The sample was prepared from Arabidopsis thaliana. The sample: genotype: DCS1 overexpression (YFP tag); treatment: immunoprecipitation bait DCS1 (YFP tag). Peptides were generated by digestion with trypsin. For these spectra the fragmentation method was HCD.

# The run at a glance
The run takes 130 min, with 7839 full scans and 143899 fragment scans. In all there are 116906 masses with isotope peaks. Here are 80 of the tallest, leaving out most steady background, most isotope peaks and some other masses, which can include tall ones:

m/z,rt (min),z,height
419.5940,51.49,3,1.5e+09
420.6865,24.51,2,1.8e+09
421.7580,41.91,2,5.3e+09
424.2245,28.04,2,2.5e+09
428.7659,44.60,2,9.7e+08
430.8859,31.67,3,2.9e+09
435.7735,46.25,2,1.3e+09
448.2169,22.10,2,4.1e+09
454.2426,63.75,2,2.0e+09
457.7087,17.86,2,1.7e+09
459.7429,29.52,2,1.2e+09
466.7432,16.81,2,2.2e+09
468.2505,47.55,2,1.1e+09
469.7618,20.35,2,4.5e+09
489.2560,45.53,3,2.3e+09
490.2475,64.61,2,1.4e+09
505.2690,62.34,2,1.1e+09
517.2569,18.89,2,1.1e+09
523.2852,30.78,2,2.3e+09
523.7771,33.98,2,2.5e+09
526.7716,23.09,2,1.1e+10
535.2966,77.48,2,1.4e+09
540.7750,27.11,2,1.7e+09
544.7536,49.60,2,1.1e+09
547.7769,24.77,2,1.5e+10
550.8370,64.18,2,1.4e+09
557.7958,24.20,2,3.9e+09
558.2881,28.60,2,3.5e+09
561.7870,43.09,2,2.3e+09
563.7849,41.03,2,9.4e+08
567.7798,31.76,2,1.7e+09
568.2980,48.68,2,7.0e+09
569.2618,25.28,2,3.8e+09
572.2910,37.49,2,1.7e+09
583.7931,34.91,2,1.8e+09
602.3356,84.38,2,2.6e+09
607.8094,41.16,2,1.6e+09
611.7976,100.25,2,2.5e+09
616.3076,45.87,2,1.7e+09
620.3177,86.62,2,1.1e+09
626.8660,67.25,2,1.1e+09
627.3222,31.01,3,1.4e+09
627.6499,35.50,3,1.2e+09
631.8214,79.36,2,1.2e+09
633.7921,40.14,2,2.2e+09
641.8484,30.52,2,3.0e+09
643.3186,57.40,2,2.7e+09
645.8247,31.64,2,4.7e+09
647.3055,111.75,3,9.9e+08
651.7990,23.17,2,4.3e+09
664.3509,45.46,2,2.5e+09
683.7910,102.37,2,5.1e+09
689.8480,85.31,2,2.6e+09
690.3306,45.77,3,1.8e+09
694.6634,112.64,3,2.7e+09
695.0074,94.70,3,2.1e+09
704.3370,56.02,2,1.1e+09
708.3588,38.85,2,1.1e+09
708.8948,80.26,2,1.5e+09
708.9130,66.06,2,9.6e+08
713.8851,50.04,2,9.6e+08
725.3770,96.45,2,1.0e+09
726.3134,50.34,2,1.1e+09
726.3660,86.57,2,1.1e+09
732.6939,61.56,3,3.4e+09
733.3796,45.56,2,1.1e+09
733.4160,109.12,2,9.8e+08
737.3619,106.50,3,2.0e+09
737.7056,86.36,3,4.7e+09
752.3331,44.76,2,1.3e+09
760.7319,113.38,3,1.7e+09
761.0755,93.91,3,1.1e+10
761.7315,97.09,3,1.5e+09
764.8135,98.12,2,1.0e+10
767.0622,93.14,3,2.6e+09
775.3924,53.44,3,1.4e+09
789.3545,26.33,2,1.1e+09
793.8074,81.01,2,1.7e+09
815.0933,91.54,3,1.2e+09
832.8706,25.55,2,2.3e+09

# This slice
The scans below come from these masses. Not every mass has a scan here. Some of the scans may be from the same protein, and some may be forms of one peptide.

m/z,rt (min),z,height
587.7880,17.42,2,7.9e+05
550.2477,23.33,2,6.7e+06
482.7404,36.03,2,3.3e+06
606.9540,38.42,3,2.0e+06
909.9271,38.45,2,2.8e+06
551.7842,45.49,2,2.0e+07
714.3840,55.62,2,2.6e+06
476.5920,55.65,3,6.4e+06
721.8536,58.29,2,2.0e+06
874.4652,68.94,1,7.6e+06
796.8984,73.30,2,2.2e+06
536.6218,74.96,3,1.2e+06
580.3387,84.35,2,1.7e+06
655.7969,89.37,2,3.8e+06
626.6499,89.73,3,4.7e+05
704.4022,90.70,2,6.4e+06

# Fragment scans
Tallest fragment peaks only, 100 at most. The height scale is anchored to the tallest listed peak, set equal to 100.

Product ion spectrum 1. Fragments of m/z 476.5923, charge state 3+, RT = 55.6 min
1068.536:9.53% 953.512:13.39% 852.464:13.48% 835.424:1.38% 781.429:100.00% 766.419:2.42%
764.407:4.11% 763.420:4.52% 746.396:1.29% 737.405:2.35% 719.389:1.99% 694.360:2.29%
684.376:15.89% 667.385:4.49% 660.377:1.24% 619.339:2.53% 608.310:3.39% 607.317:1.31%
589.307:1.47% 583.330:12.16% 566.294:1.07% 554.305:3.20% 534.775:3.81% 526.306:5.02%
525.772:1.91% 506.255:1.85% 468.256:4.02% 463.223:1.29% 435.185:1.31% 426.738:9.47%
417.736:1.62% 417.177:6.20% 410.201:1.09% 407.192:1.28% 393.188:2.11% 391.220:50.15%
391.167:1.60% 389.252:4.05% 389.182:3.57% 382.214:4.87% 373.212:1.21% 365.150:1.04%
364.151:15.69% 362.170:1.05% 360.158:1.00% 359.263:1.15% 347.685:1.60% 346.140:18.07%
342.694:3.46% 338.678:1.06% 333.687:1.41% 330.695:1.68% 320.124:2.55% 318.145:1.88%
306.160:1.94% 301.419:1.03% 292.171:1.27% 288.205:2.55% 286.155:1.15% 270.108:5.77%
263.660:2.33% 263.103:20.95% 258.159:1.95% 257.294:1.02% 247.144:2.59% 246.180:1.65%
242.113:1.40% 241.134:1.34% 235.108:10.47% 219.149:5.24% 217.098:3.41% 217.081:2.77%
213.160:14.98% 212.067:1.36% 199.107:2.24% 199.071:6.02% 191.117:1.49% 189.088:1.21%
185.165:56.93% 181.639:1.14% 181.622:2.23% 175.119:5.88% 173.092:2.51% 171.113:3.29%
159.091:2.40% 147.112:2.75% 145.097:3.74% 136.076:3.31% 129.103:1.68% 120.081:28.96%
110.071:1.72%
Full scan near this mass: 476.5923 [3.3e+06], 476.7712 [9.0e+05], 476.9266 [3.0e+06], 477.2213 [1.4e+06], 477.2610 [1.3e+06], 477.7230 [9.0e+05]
Interpretation: IVFDTAPTGHTLR (confidence 0.99)
Source protein: ATPase GET3A (GET3A, Q949M9) (or a close relative)
Marked peaks: 175.119 = y(1) | 288.205 = y(2) | 389.252 = y(3) | 526.306 = y(4) | 263.660 = y(4)^2+ | 583.330 = y(5) | 292.171 = y(5)^2+ | 684.376 = y(6) | 342.694 = y(6)^2+ | 781.429 = y(7) | 391.220 = y(7)^2+ | 852.464 = y(8) | 426.738 = y(8)^2+ | 953.512 = y(9) | 1068.536 = y(10) | 534.775 = y(10)^2+ | 608.310 = y(11)^2+ | 213.160 = b(2) | 566.294 = y(5)-NH3 | 333.687 = y(6)-H2O^2+ | 763.420 = y(7)-H2O | 764.407 = y(7)-NH3 | 382.214 = y(7)-H2O^2+ | 417.736 = y(8)-H2O^2+ | 468.256 = y(9)-H2O^2+ | 525.772 = y(10)-H2O^2+ | 185.165 = a(2) | 145.097 = internal-TA-CO | 171.113 = internal-PT-CO | 173.092 = internal-TA | 189.088 = internal-DT-CO | 199.071 = internal-DT-H2O | 199.107 = internal-PT | 217.081 = internal-DT | 219.149 = internal-VF-CO | 235.108 = internal-FD-CO | 247.144 = internal-VF | 263.103 = internal-FD | 346.140 = internal-FDT-H2O | 362.170 = internal-VFD | 364.151 = internal-FDT | 393.188 = internal-PTGH | 435.185 = internal-FDTA | 607.317 = internal-PTGHTL | 110.071 = H immonium | 120.081 = F immonium

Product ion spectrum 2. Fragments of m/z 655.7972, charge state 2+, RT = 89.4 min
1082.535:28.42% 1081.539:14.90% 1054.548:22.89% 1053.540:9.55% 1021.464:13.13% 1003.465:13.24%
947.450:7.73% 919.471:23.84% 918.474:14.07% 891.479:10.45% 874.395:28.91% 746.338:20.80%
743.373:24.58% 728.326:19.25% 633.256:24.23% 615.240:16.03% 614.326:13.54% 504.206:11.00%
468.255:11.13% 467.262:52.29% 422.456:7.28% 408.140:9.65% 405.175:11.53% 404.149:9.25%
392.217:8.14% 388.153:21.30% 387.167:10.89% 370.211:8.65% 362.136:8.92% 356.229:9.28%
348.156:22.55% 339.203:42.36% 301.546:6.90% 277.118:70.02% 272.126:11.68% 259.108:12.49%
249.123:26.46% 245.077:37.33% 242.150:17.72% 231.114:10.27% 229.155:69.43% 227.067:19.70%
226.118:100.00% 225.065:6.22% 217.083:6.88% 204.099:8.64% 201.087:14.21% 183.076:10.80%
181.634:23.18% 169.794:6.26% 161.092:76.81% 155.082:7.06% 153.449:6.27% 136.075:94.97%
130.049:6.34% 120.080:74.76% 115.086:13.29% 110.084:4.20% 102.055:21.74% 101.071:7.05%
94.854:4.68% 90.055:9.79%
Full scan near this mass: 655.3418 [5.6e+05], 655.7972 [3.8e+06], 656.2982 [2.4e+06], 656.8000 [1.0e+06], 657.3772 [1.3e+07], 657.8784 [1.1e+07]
Interpretation: EDYPQLQFEAA (confidence 0.99)
Source protein: Importin subunit alpha-2 (IMPA2, F4JL11)
Marked peaks: 90.055 = y(1) | 161.092 = y(2) | 245.077 = b(2) | 408.140 = b(3) | 633.256 = b(5) | 746.338 = b(6) | 874.395 = b(7) | 1021.464 = b(8) | 272.126 = y(3)-H2O | 227.067 = b(2)-H2O | 615.240 = b(5)-H2O | 728.326 = b(6)-H2O | 102.055 = a(1) | 217.083 = a(2) | 339.203 = internal-PQL | 348.156 = internal-FEA | 370.211 = internal-QLQ | 387.167 = internal-QFE-H2O | 405.175 = internal-QFE | 467.262 = internal-PQLQ | 504.206 = internal-DYPQ | 614.326 = internal-PQLQF | 743.373 = internal-PQLQFE | 101.071 = Q immonium | 120.080 = F immonium | 136.075 = Y immonium

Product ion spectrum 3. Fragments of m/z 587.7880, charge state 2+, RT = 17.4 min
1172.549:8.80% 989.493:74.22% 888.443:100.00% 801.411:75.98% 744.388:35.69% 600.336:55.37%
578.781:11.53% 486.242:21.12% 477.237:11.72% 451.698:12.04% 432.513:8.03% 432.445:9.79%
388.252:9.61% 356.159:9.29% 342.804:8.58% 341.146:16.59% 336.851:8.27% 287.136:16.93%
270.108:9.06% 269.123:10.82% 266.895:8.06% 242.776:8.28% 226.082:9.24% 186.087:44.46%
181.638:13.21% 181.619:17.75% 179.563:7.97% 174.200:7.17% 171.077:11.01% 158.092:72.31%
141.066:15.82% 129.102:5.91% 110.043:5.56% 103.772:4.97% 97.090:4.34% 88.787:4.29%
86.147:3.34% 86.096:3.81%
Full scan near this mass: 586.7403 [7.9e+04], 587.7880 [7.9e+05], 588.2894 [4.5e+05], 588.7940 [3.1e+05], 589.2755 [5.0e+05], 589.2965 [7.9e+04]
Interpretation: NATSGGSPDQIK (confidence 0.99)
Source protein: Importin subunit alpha-2 (IMPA2, F4JL11)
Marked peaks: 388.252 = y(3) | 600.336 = y(5) | 744.388 = y(7) | 801.411 = y(8) | 888.443 = y(9) | 989.493 = y(10) | 186.087 = b(2) | 287.136 = b(3) | 129.102 = y(1)-H2O | 486.242 = y(10)-H2O^2+ | 269.123 = b(3)-H2O | 270.108 = b(3)-NH3 | 356.159 = b(4)-H2O | 158.092 = a(2) | 578.781 = precursor-H2O^2+ | 341.146 = internal-PDQ | 86.096 = L/I immonium

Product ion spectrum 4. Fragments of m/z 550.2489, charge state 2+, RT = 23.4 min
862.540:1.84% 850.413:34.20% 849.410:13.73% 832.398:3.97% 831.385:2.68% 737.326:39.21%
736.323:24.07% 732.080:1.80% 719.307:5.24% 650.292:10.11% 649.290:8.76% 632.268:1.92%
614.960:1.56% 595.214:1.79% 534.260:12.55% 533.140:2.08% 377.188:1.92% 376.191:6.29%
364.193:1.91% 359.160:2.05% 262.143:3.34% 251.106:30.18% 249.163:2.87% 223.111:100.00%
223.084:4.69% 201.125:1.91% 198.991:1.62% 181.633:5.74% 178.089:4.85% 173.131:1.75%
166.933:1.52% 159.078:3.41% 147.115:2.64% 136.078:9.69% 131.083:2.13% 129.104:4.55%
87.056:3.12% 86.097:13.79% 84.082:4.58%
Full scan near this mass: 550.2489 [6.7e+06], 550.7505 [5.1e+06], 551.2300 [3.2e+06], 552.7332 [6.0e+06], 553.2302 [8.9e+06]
Interpretation: SYLSDGTNDK (confidence 0.99)
Source protein: Importin subunit alpha-2 (IMPA2, F4JL11) (or a close relative)
Marked peaks: 147.115 = y(1) | 262.143 = y(2) | 376.191 = y(3) | 534.260 = y(5) | 649.290 = y(6) | 736.323 = y(7) | 849.410 = y(8) | 251.106 = b(2) | 364.193 = b(3) | 129.104 = y(1)-H2O | 359.160 = y(3)-NH3 | 632.268 = y(6)-NH3 | 223.111 = a(2) | 131.083 = internal-GT-CO | 159.078 = internal-GT | 173.131 = internal-LS-CO | 201.125 = internal-LS | 84.082 = K-NH3 immonium | 86.097 = L/I immonium | 87.056 = N immonium | 136.078 = Y immonium

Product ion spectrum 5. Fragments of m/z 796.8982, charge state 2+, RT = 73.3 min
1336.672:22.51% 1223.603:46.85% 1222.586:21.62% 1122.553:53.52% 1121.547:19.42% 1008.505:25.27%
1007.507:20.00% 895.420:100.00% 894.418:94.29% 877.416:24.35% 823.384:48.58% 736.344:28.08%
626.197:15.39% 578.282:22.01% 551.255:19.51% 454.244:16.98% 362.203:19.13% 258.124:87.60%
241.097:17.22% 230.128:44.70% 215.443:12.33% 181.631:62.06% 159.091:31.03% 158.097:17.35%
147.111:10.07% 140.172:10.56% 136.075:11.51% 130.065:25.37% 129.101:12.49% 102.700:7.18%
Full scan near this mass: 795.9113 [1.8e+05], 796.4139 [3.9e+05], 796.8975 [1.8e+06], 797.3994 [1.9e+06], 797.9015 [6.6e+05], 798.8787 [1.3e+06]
Interpretation: WALTNIASGTSENTK (confidence 0.99)
Source protein: Importin subunit alpha-2 (IMPA2, F4JL11)
Marked peaks: 147.111 = y(1) | 362.203 = y(3) | 578.282 = y(5) | 736.344 = y(7) | 823.384 = y(8) | 894.418 = y(9) | 1007.507 = y(10) | 1121.547 = y(11) | 1222.586 = y(12) | 258.124 = b(2) | 129.101 = y(1)-H2O | 454.244 = b(4)-H2O | 230.128 = a(2) | 159.091 = W immonium | 895.420 = y(9) isotope | 1008.505 = y(10) isotope

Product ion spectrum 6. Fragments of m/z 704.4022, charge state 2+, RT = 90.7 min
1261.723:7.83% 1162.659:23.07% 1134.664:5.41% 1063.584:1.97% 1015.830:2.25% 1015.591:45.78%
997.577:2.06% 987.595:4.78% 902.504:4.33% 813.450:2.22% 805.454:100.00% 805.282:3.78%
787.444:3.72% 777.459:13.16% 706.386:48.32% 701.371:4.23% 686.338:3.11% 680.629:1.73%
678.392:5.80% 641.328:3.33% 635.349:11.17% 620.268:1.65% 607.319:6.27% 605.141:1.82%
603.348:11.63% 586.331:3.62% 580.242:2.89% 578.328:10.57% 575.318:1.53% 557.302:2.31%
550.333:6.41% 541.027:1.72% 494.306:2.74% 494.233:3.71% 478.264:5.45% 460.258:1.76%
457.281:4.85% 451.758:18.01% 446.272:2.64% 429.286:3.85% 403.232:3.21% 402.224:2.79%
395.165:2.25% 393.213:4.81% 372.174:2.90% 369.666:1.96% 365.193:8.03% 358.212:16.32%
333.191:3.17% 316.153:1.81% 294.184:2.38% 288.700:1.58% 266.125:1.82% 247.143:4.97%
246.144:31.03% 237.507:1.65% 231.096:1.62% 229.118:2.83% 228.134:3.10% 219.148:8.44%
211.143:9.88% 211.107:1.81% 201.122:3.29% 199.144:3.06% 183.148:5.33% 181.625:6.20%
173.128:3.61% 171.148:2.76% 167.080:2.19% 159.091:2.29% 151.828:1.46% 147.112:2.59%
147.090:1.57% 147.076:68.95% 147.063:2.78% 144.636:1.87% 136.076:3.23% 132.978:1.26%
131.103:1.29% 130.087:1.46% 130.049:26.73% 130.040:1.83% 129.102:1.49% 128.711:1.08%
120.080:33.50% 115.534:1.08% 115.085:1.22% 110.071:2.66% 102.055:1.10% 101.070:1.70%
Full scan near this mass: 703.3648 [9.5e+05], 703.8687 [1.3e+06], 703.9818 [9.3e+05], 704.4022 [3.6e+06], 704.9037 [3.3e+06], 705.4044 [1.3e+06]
Interpretation: VVIEHGAVPIFVQ (confidence 0.98)
Source protein: Importin subunit alpha-2 (IMPA2, F4JL11)
Marked peaks: 147.076 = y(1) | 246.144 = y(2) | 393.213 = y(3) | 603.348 = y(5) | 199.144 = b(2) | 578.328 = b(5) | 635.349 = b(6) | 706.386 = b(7) | 805.454 = b(8) | 403.232 = b(8)^2+ | 902.504 = b(9) | 451.758 = b(9)^2+ | 1015.591 = b(10) | 1162.659 = b(11) | 1261.723 = b(12) | 130.049 = y(1)-NH3 | 228.134 = y(2)-H2O | 229.118 = y(2)-NH3 | 813.450 = y(8)-NH3 | 787.444 = b(8)-H2O | 997.577 = b(10)-H2O | 171.148 = a(2) | 550.333 = a(5) | 678.392 = a(7) | 777.459 = a(8) | 987.595 = a(10) | 1134.664 = a(11) | 183.148 = internal-PI-CO | 211.143 = internal-PI | 219.148 = internal-FV-CO | 247.143 = internal-FV | 266.125 = internal-HGA | 358.212 = internal-PIF | 365.193 = internal-HGAV | 395.165 = internal-EHGA | 457.281 = internal-VPIF | 101.070 = Q immonium | 102.055 = E immonium | 110.071 = H immonium | 120.080 = F immonium

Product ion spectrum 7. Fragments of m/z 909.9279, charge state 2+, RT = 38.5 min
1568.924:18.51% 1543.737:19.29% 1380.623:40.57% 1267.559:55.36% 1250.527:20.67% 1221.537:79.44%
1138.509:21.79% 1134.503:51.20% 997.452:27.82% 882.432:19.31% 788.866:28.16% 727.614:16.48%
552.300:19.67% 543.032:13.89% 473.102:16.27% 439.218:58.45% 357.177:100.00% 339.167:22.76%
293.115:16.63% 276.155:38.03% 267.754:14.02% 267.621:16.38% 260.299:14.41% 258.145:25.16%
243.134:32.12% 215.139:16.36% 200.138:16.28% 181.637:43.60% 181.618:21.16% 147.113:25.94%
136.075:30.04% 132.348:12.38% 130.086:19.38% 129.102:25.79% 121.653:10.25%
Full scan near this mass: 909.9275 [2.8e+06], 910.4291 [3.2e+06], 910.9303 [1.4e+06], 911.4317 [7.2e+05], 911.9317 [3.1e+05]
Interpretation: IENLQSHDNSEIYEK (confidence 0.99)
Source protein: Importin subunit alpha-2 (IMPA2, F4JL11)
Marked peaks: 147.113 = y(1) | 276.155 = y(2) | 439.218 = y(3) | 552.300 = y(4) | 882.432 = y(7) | 997.452 = y(8) | 1134.503 = y(9) | 1221.537 = y(10) | 788.866 = y(13)^2+ | 243.134 = b(2) | 357.177 = b(3) | 1138.509 = b(10) | 1267.559 = b(11) | 1380.623 = b(12) | 129.102 = y(1)-H2O | 130.086 = y(1)-NH3 | 258.145 = y(2)-H2O | 339.167 = b(3)-H2O | 1250.527 = b(11)-NH3 | 215.139 = a(2) | 293.115 = internal-YE | 136.075 = Y immonium

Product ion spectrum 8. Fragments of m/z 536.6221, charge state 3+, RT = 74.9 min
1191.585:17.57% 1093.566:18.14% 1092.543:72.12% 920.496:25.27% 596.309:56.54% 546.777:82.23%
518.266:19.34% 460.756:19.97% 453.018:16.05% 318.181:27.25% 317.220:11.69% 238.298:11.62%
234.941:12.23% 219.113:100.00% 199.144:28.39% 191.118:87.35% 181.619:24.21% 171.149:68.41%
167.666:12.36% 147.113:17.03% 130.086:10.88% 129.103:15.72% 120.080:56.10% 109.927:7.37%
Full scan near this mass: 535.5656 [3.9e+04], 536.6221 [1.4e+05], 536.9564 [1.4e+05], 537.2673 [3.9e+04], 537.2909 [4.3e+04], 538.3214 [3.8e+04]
Interpretation: AFVVVGDGN[Ammonia-loss]GHVGLGVK (confidence 0.35) or anything else (confidence 0.65)
Source protein: Small ribosomal subunit protein uS5x (RPS2C, P49688) (or a close relative), if the peptide is right
Marked peaks: 147.113 = y(1) | 920.496 = y(10) | 460.756 = y(10)^2+ | 518.266 = y(11)^2+ | 1092.543 = y(12) | 546.777 = y(12)^2+ | 596.309 = y(13)^2+ | 219.113 = b(2) | 318.181 = b(3) | 129.103 = y(1)-H2O | 130.086 = y(1)-NH3 | 191.118 = a(2) | 171.149 = internal-VV-CO | 199.144 = internal-VV | 120.080 = F immonium

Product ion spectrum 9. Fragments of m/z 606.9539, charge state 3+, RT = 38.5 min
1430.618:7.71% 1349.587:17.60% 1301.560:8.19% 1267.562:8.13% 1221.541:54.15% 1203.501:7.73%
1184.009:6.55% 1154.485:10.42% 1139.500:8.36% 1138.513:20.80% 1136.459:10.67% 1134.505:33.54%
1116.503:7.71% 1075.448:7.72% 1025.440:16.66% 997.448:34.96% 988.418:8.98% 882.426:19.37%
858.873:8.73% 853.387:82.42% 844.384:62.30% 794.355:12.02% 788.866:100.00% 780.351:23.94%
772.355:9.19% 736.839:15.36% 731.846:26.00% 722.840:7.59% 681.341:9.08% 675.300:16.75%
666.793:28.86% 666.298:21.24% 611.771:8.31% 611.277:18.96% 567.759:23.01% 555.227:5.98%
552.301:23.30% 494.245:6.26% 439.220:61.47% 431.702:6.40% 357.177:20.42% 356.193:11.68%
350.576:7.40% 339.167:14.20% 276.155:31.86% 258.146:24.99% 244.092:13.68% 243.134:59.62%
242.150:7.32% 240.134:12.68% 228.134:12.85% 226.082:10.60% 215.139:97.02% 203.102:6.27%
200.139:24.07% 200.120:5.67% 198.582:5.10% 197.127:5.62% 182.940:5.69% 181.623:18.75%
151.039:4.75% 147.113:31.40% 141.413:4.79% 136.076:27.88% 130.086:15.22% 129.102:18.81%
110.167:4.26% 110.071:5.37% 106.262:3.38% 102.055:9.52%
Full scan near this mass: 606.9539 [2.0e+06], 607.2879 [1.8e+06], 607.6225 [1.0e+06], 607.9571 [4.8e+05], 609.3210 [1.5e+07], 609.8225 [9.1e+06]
The same neutral mass as scan 7, at another charge and at about the same time. Recurring here: that scan's y(2), y(3), y(4), y(7), y(8), y(9), y(10) and y(13)^2+.
Interpretation: IENLQSHDNSEIYEK (confidence 0.99)
Source protein: Importin subunit alpha-2 (IMPA2, F4JL11)
Marked peaks: 147.113 = y(1) | 276.155 = y(2) | 439.220 = y(3) | 552.301 = y(4) | 681.341 = y(5) | 882.426 = y(7) | 997.448 = y(8) | 1134.505 = y(9) | 567.759 = y(9)^2+ | 1221.541 = y(10) | 611.277 = y(10)^2+ | 1349.587 = y(11) | 675.300 = y(11)^2+ | 731.846 = y(12)^2+ | 788.866 = y(13)^2+ | 853.387 = y(14)^2+ | 243.134 = b(2) | 357.177 = b(3) | 1138.513 = b(10) | 1267.562 = b(11) | 772.355 = b(13)^2+ | 129.102 = y(1)-H2O | 130.086 = y(1)-NH3 | 258.146 = y(2)-H2O | 1116.503 = y(9)-H2O | 666.298 = y(11)-H2O^2+ | 666.793 = y(11)-NH3^2+ | 722.840 = y(12)-H2O^2+ | 780.351 = y(13)-NH3^2+ | 844.384 = y(14)-H2O^2+ | 339.167 = b(3)-H2O | 215.139 = a(2) | 200.139 = internal-NL-CO | 226.082 = internal-EN-H2O | 228.134 = internal-NL | 242.150 = internal-LQ | 244.092 = internal-EN | 356.193 = internal-NLQ | 102.055 = E immonium | 110.071 = H immonium | 136.076 = Y immonium

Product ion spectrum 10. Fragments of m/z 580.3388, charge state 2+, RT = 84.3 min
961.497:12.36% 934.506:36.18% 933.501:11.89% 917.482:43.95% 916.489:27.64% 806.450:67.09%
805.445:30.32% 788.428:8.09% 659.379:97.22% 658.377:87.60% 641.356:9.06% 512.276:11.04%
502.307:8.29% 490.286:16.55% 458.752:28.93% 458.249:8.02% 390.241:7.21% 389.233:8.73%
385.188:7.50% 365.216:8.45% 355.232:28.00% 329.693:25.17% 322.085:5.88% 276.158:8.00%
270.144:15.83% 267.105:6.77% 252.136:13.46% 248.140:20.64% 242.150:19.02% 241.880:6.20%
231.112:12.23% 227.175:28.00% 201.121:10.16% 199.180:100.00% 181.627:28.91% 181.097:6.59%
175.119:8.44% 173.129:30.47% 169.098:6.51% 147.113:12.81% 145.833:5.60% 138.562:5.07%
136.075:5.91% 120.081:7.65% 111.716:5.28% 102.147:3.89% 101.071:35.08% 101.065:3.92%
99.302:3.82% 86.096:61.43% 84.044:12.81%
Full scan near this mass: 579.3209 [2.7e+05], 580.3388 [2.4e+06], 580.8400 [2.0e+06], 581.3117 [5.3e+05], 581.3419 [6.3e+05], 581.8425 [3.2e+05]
Interpretation: LLQFPATLEK (confidence 0.99)
Source protein: ATPase GET3A (GET3A, Q949M9)
Marked peaks: 147.113 = y(1) | 276.158 = y(2) | 389.233 = y(3) | 490.286 = y(4) | 658.377 = y(6) | 329.693 = y(6)^2+ | 805.445 = y(7) | 933.501 = y(8) | 227.175 = b(2) | 355.232 = b(3) | 502.307 = b(4) | 641.356 = y(6)-NH3 | 788.428 = y(7)-NH3 | 916.489 = y(8)-NH3 | 458.249 = y(8)-H2O^2+ | 199.180 = a(2) | 169.098 = internal-PA | 242.150 = internal-LQ | 252.136 = internal-PAT-H2O | 270.144 = internal-PAT | 84.044 = E-H2O immonium | 86.096 = L/I immonium | 101.071 = Q immonium | 120.081 = F immonium

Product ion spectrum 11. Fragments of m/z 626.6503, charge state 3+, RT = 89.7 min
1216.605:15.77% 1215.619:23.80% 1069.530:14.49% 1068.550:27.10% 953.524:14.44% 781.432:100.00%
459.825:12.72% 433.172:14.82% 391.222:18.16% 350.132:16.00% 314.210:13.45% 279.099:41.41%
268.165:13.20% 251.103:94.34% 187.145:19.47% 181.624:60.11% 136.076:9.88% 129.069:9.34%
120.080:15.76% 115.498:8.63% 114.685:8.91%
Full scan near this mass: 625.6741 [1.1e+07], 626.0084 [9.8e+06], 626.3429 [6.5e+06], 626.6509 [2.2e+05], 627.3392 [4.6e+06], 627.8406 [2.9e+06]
Against scan 1, this peptide measures about 450.17 Da heavier. The peaks in common include that scan's y(7), y(7)^2+, y(9) and y(10).
Interpretation: DYATIVFDTAPTGHTLR (confidence 0.90)
Source protein: ATPase GET3A (GET3A, Q949M9)
Marked peaks: 781.432 = y(7) | 391.222 = y(7)^2+ | 953.524 = y(9) | 1068.550 = y(10) | 1215.619 = y(11) | 279.099 = b(2) | 433.172 = b(4)-H2O | 251.103 = a(2) | 314.210 = internal-TIV | 120.080 = F immonium | 136.076 = Y immonium

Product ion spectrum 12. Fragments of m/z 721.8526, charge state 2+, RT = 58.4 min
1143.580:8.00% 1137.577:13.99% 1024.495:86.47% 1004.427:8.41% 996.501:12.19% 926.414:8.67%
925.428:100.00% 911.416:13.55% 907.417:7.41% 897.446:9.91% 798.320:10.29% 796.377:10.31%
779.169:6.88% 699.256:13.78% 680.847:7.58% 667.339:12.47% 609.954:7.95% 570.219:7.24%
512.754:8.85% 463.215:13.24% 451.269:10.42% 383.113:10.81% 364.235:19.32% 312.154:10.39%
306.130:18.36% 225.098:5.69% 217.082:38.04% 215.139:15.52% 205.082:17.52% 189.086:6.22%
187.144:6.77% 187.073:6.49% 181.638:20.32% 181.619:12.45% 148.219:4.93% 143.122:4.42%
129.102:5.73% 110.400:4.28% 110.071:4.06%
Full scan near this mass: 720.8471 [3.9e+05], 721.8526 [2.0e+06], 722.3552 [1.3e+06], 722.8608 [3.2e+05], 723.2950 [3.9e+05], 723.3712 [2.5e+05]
Interpretation: LIHSTDEEVLTDA (confidence 0.95)
Source protein: Importin subunit alpha-2 (IMPA2, F4JL11) (or a close relative)
Marked peaks: 205.082 = y(2) | 306.130 = y(3) | 364.235 = b(3) | 451.269 = b(4) | 667.339 = b(6) | 796.377 = b(7) | 925.428 = b(8) | 463.215 = b(8)^2+ | 1024.495 = b(9) | 512.754 = b(9)^2+ | 1137.577 = b(10) | 187.073 = y(2)-H2O | 907.417 = b(8)-H2O | 996.501 = a(9) | 187.144 = internal-LT-CO | 189.086 = internal-ST | 215.139 = internal-LT | 217.082 = internal-TD | 225.098 = internal-HS | 110.071 = H immonium

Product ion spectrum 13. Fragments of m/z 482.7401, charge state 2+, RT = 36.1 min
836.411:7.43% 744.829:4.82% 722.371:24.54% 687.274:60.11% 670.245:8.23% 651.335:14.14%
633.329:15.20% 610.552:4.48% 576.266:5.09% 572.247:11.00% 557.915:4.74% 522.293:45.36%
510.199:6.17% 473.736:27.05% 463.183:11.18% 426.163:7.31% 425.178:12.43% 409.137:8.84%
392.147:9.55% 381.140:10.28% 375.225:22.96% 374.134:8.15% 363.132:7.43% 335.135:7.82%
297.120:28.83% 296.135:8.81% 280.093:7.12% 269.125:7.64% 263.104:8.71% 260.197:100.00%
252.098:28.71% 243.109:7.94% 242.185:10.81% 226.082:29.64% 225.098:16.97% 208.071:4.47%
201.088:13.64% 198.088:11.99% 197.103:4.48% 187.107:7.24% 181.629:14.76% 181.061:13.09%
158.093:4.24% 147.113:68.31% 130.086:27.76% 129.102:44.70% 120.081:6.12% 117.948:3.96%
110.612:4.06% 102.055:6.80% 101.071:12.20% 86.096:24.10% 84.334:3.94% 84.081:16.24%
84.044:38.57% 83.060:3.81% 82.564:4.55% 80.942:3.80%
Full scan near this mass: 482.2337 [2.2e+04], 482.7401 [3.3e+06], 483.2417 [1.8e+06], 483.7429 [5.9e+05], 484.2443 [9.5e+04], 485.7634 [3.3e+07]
Interpretation: QNAEFDIK (confidence 0.99)
Source protein: Importin subunit alpha-2 (IMPA2, F4JL11) (or a close relative)
Marked peaks: 147.113 = y(1) | 260.197 = y(2) | 375.225 = y(3) | 522.293 = y(4) | 651.335 = y(5) | 722.371 = y(6) | 836.411 = y(7) | 243.109 = b(2) | 129.102 = y(1)-H2O | 130.086 = y(1)-NH3 | 242.185 = y(2)-H2O | 633.329 = y(5)-H2O | 225.098 = b(2)-H2O | 226.082 = b(2)-NH3 | 296.135 = b(3)-H2O | 297.120 = b(3)-NH3 | 425.178 = b(4)-H2O | 426.163 = b(4)-NH3 | 572.247 = b(5)-H2O | 687.274 = b(6)-H2O | 101.071 = a(1) | 473.736 = precursor-H2O^2+ | 201.088 = internal-AE | 263.104 = internal-FD | 374.134 = internal-EFD-H2O | 392.147 = internal-EFD | 463.183 = internal-AEFD | 84.044 = E-H2O immonium | 84.081 = K-NH3 immonium | 86.096 = L/I immonium | 102.055 = E immonium | 120.081 = F immonium

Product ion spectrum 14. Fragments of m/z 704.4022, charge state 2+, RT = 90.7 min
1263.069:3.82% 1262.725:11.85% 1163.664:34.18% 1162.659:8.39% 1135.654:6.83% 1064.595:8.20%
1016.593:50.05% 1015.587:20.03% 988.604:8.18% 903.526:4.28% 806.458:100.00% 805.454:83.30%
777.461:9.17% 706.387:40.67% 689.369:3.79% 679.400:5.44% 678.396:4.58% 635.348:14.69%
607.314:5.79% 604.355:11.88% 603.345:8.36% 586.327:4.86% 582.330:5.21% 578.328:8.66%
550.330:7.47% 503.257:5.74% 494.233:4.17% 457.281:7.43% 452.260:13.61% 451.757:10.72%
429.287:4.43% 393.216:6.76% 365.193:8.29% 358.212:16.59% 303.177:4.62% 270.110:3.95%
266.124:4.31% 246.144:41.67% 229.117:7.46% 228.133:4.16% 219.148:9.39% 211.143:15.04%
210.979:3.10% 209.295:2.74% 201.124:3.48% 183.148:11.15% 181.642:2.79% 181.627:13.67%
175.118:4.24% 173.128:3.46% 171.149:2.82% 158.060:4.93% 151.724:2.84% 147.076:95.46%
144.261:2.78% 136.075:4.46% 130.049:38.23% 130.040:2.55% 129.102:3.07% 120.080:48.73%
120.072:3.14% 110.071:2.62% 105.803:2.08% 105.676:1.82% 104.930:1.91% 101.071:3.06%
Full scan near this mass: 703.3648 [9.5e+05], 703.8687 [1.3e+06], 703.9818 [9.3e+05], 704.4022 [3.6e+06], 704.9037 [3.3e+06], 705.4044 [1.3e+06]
The same precursor as scan 6 and at about the same time. Shared peaks include that scan's b(8), b(9)^2+, b(10), b(11), y(1), y(2), y(3) and y(5).
Interpretation: VVIEHGAVPIFVQ (confidence 0.98)
Source protein: Importin subunit alpha-2 (IMPA2, F4JL11)
Marked peaks: 147.076 = y(1) | 246.144 = y(2) | 393.216 = y(3) | 603.345 = y(5) | 578.328 = b(5) | 635.348 = b(6) | 706.387 = b(7) | 805.454 = b(8) | 451.757 = b(9)^2+ | 1015.587 = b(10) | 1162.659 = b(11) | 130.049 = y(1)-NH3 | 228.133 = y(2)-H2O | 229.117 = y(2)-NH3 | 586.327 = y(5)-NH3 | 171.149 = a(2) | 550.330 = a(5) | 678.396 = a(7) | 777.461 = a(8) | 183.148 = internal-PI-CO | 211.143 = internal-PI | 266.124 = internal-HGA | 358.212 = internal-PIF | 365.193 = internal-HGAV | 457.281 = internal-VPIF | 101.071 = Q immonium | 110.071 = H immonium | 120.080 = F immonium

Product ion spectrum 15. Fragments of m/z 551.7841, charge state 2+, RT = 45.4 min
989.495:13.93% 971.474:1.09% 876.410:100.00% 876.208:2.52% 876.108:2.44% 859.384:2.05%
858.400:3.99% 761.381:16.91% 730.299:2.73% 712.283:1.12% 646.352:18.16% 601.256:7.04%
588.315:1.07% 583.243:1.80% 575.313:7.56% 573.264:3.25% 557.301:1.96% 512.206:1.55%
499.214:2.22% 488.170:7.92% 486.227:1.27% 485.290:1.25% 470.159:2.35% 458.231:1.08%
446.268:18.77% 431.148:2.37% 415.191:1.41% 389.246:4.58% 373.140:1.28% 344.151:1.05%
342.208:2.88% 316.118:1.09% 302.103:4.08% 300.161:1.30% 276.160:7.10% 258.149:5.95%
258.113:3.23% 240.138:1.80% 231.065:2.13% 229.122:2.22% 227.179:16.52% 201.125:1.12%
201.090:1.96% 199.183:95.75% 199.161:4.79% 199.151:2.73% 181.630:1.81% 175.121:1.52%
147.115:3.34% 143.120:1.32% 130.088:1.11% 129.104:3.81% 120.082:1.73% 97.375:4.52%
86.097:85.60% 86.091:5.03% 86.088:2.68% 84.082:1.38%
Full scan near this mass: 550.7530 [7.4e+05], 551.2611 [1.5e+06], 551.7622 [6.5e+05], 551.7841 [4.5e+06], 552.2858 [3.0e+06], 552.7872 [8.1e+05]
Interpretation: LIDDAEGLEK (confidence 0.99)
Source protein: Importin subunit alpha-2 (IMPA2, F4JL11) (or a close relative)
Marked peaks: 147.115 = y(1) | 276.160 = y(2) | 389.246 = y(3) | 446.268 = y(4) | 575.313 = y(5) | 646.352 = y(6) | 761.381 = y(7) | 876.410 = y(8) | 989.495 = y(9) | 227.179 = b(2) | 342.208 = b(3) | 129.104 = y(1)-H2O | 130.088 = y(1)-NH3 | 258.149 = y(2)-H2O | 557.301 = y(5)-H2O | 858.400 = y(8)-H2O | 859.384 = y(8)-NH3 | 199.183 = a(2) | 201.090 = internal-AE | 201.125 = internal-ID-CO | 229.122 = internal-ID | 231.065 = internal-DD | 258.113 = internal-AEG | 300.161 = internal-EGL | 302.103 = internal-DDA | 316.118 = internal-DAE | 344.151 = internal-IDD | 373.140 = internal-DAEG | 415.191 = internal-IDDA | 431.148 = internal-DDAE | 84.082 = K-NH3 immonium | 86.097 = L/I immonium

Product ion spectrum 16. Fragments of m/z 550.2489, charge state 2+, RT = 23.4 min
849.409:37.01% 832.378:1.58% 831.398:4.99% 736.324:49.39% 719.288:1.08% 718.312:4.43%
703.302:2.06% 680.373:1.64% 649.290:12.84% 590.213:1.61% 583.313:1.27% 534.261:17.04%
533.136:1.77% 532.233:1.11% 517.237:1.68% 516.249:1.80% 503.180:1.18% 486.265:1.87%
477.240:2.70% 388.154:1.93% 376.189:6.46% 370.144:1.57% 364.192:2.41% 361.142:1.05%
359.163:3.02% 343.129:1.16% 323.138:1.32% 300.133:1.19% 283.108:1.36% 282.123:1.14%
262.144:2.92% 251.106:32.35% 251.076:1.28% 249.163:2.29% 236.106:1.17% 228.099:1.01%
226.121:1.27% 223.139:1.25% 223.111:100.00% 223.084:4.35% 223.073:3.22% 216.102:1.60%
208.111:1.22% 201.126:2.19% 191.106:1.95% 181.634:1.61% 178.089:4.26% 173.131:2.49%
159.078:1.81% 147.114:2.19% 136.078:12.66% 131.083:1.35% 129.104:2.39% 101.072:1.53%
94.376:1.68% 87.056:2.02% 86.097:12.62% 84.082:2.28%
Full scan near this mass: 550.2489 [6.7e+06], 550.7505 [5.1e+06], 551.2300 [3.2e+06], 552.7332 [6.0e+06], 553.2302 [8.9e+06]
Same precursor as scan 4 and at about the same time. The peaks in common include scan 4's b(3), y(1), y(2), y(3), y(5), y(6), y(7) and y(8).
Interpretation: SYLSDGTNDK (confidence 0.99)
Source protein: Importin subunit alpha-2 (IMPA2, F4JL11) (or a close relative)
Marked peaks: 147.114 = y(1) | 262.144 = y(2) | 376.189 = y(3) | 477.240 = y(4) | 534.261 = y(5) | 649.290 = y(6) | 736.324 = y(7) | 849.409 = y(8) | 251.106 = b(2) | 364.192 = b(3) | 129.104 = y(1)-H2O | 359.163 = y(3)-NH3 | 516.249 = y(5)-H2O | 517.237 = y(5)-NH3 | 718.312 = y(7)-H2O | 831.398 = y(8)-H2O | 832.378 = y(8)-NH3 | 223.111 = a(2) | 131.083 = internal-GT-CO | 159.078 = internal-GT | 173.131 = internal-LS-CO | 201.126 = internal-LS | 216.102 = internal-TN | 361.142 = internal-SDGT | 388.154 = internal-DGTN | 84.082 = K-NH3 immonium | 86.097 = L/I immonium | 87.056 = N immonium | 136.078 = Y immonium

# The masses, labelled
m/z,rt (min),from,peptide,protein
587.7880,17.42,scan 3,NATSGGSPDQIK,IMPA2
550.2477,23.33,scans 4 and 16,SYLSDGTNDK,IMPA2 (or a close relative)
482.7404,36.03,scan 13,QNAEFDIK,IMPA2 (or a close relative)
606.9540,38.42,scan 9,IENLQSHDNSEIYEK,IMPA2
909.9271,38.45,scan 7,IENLQSHDNSEIYEK,IMPA2
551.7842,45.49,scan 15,LIDDAEGLEK,IMPA2 (or a close relative)
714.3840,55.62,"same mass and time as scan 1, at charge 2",IVFDTAPTGHTLR,GET3A (or a close relative)
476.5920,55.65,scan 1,IVFDTAPTGHTLR,GET3A (or a close relative)
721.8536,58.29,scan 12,LIHSTDEEVLTDA,IMPA2 (or a close relative)
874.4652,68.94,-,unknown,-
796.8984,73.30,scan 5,WALTNIASGTSENTK,IMPA2
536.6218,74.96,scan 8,AFVVVGDGN[Ammonia-loss]GHVGLGVK (only a guess),"RPS2C (or a close relative), if the peptide is right"
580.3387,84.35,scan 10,LLQFPATLEK,GET3A
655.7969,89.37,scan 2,EDYPQLQFEAA,IMPA2
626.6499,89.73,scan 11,DYATIVFDTAPTGHTLR,GET3A
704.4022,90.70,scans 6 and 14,VVIEHGAVPIFVQ,IMPA2

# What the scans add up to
- Scans 1, 10 and 11: 3 peptides of ATPase GET3A (GET3A, Q949M9). These scans cover residues 133-159 of its 353 residues. 1 of the peptides could also come from a close relative.
- Scans 2, 3, 4, 5, 6, 7, 9, 12, 13, 14, 15 and 16: 9 peptides of Importin subunit alpha-2 (IMPA2, F4JL11). These scans cover residues 132-170, 255-267, 272-281, 384-391, 400-411 and 466-490 of its 535 residues. 4 of the peptides could also come from a close relative.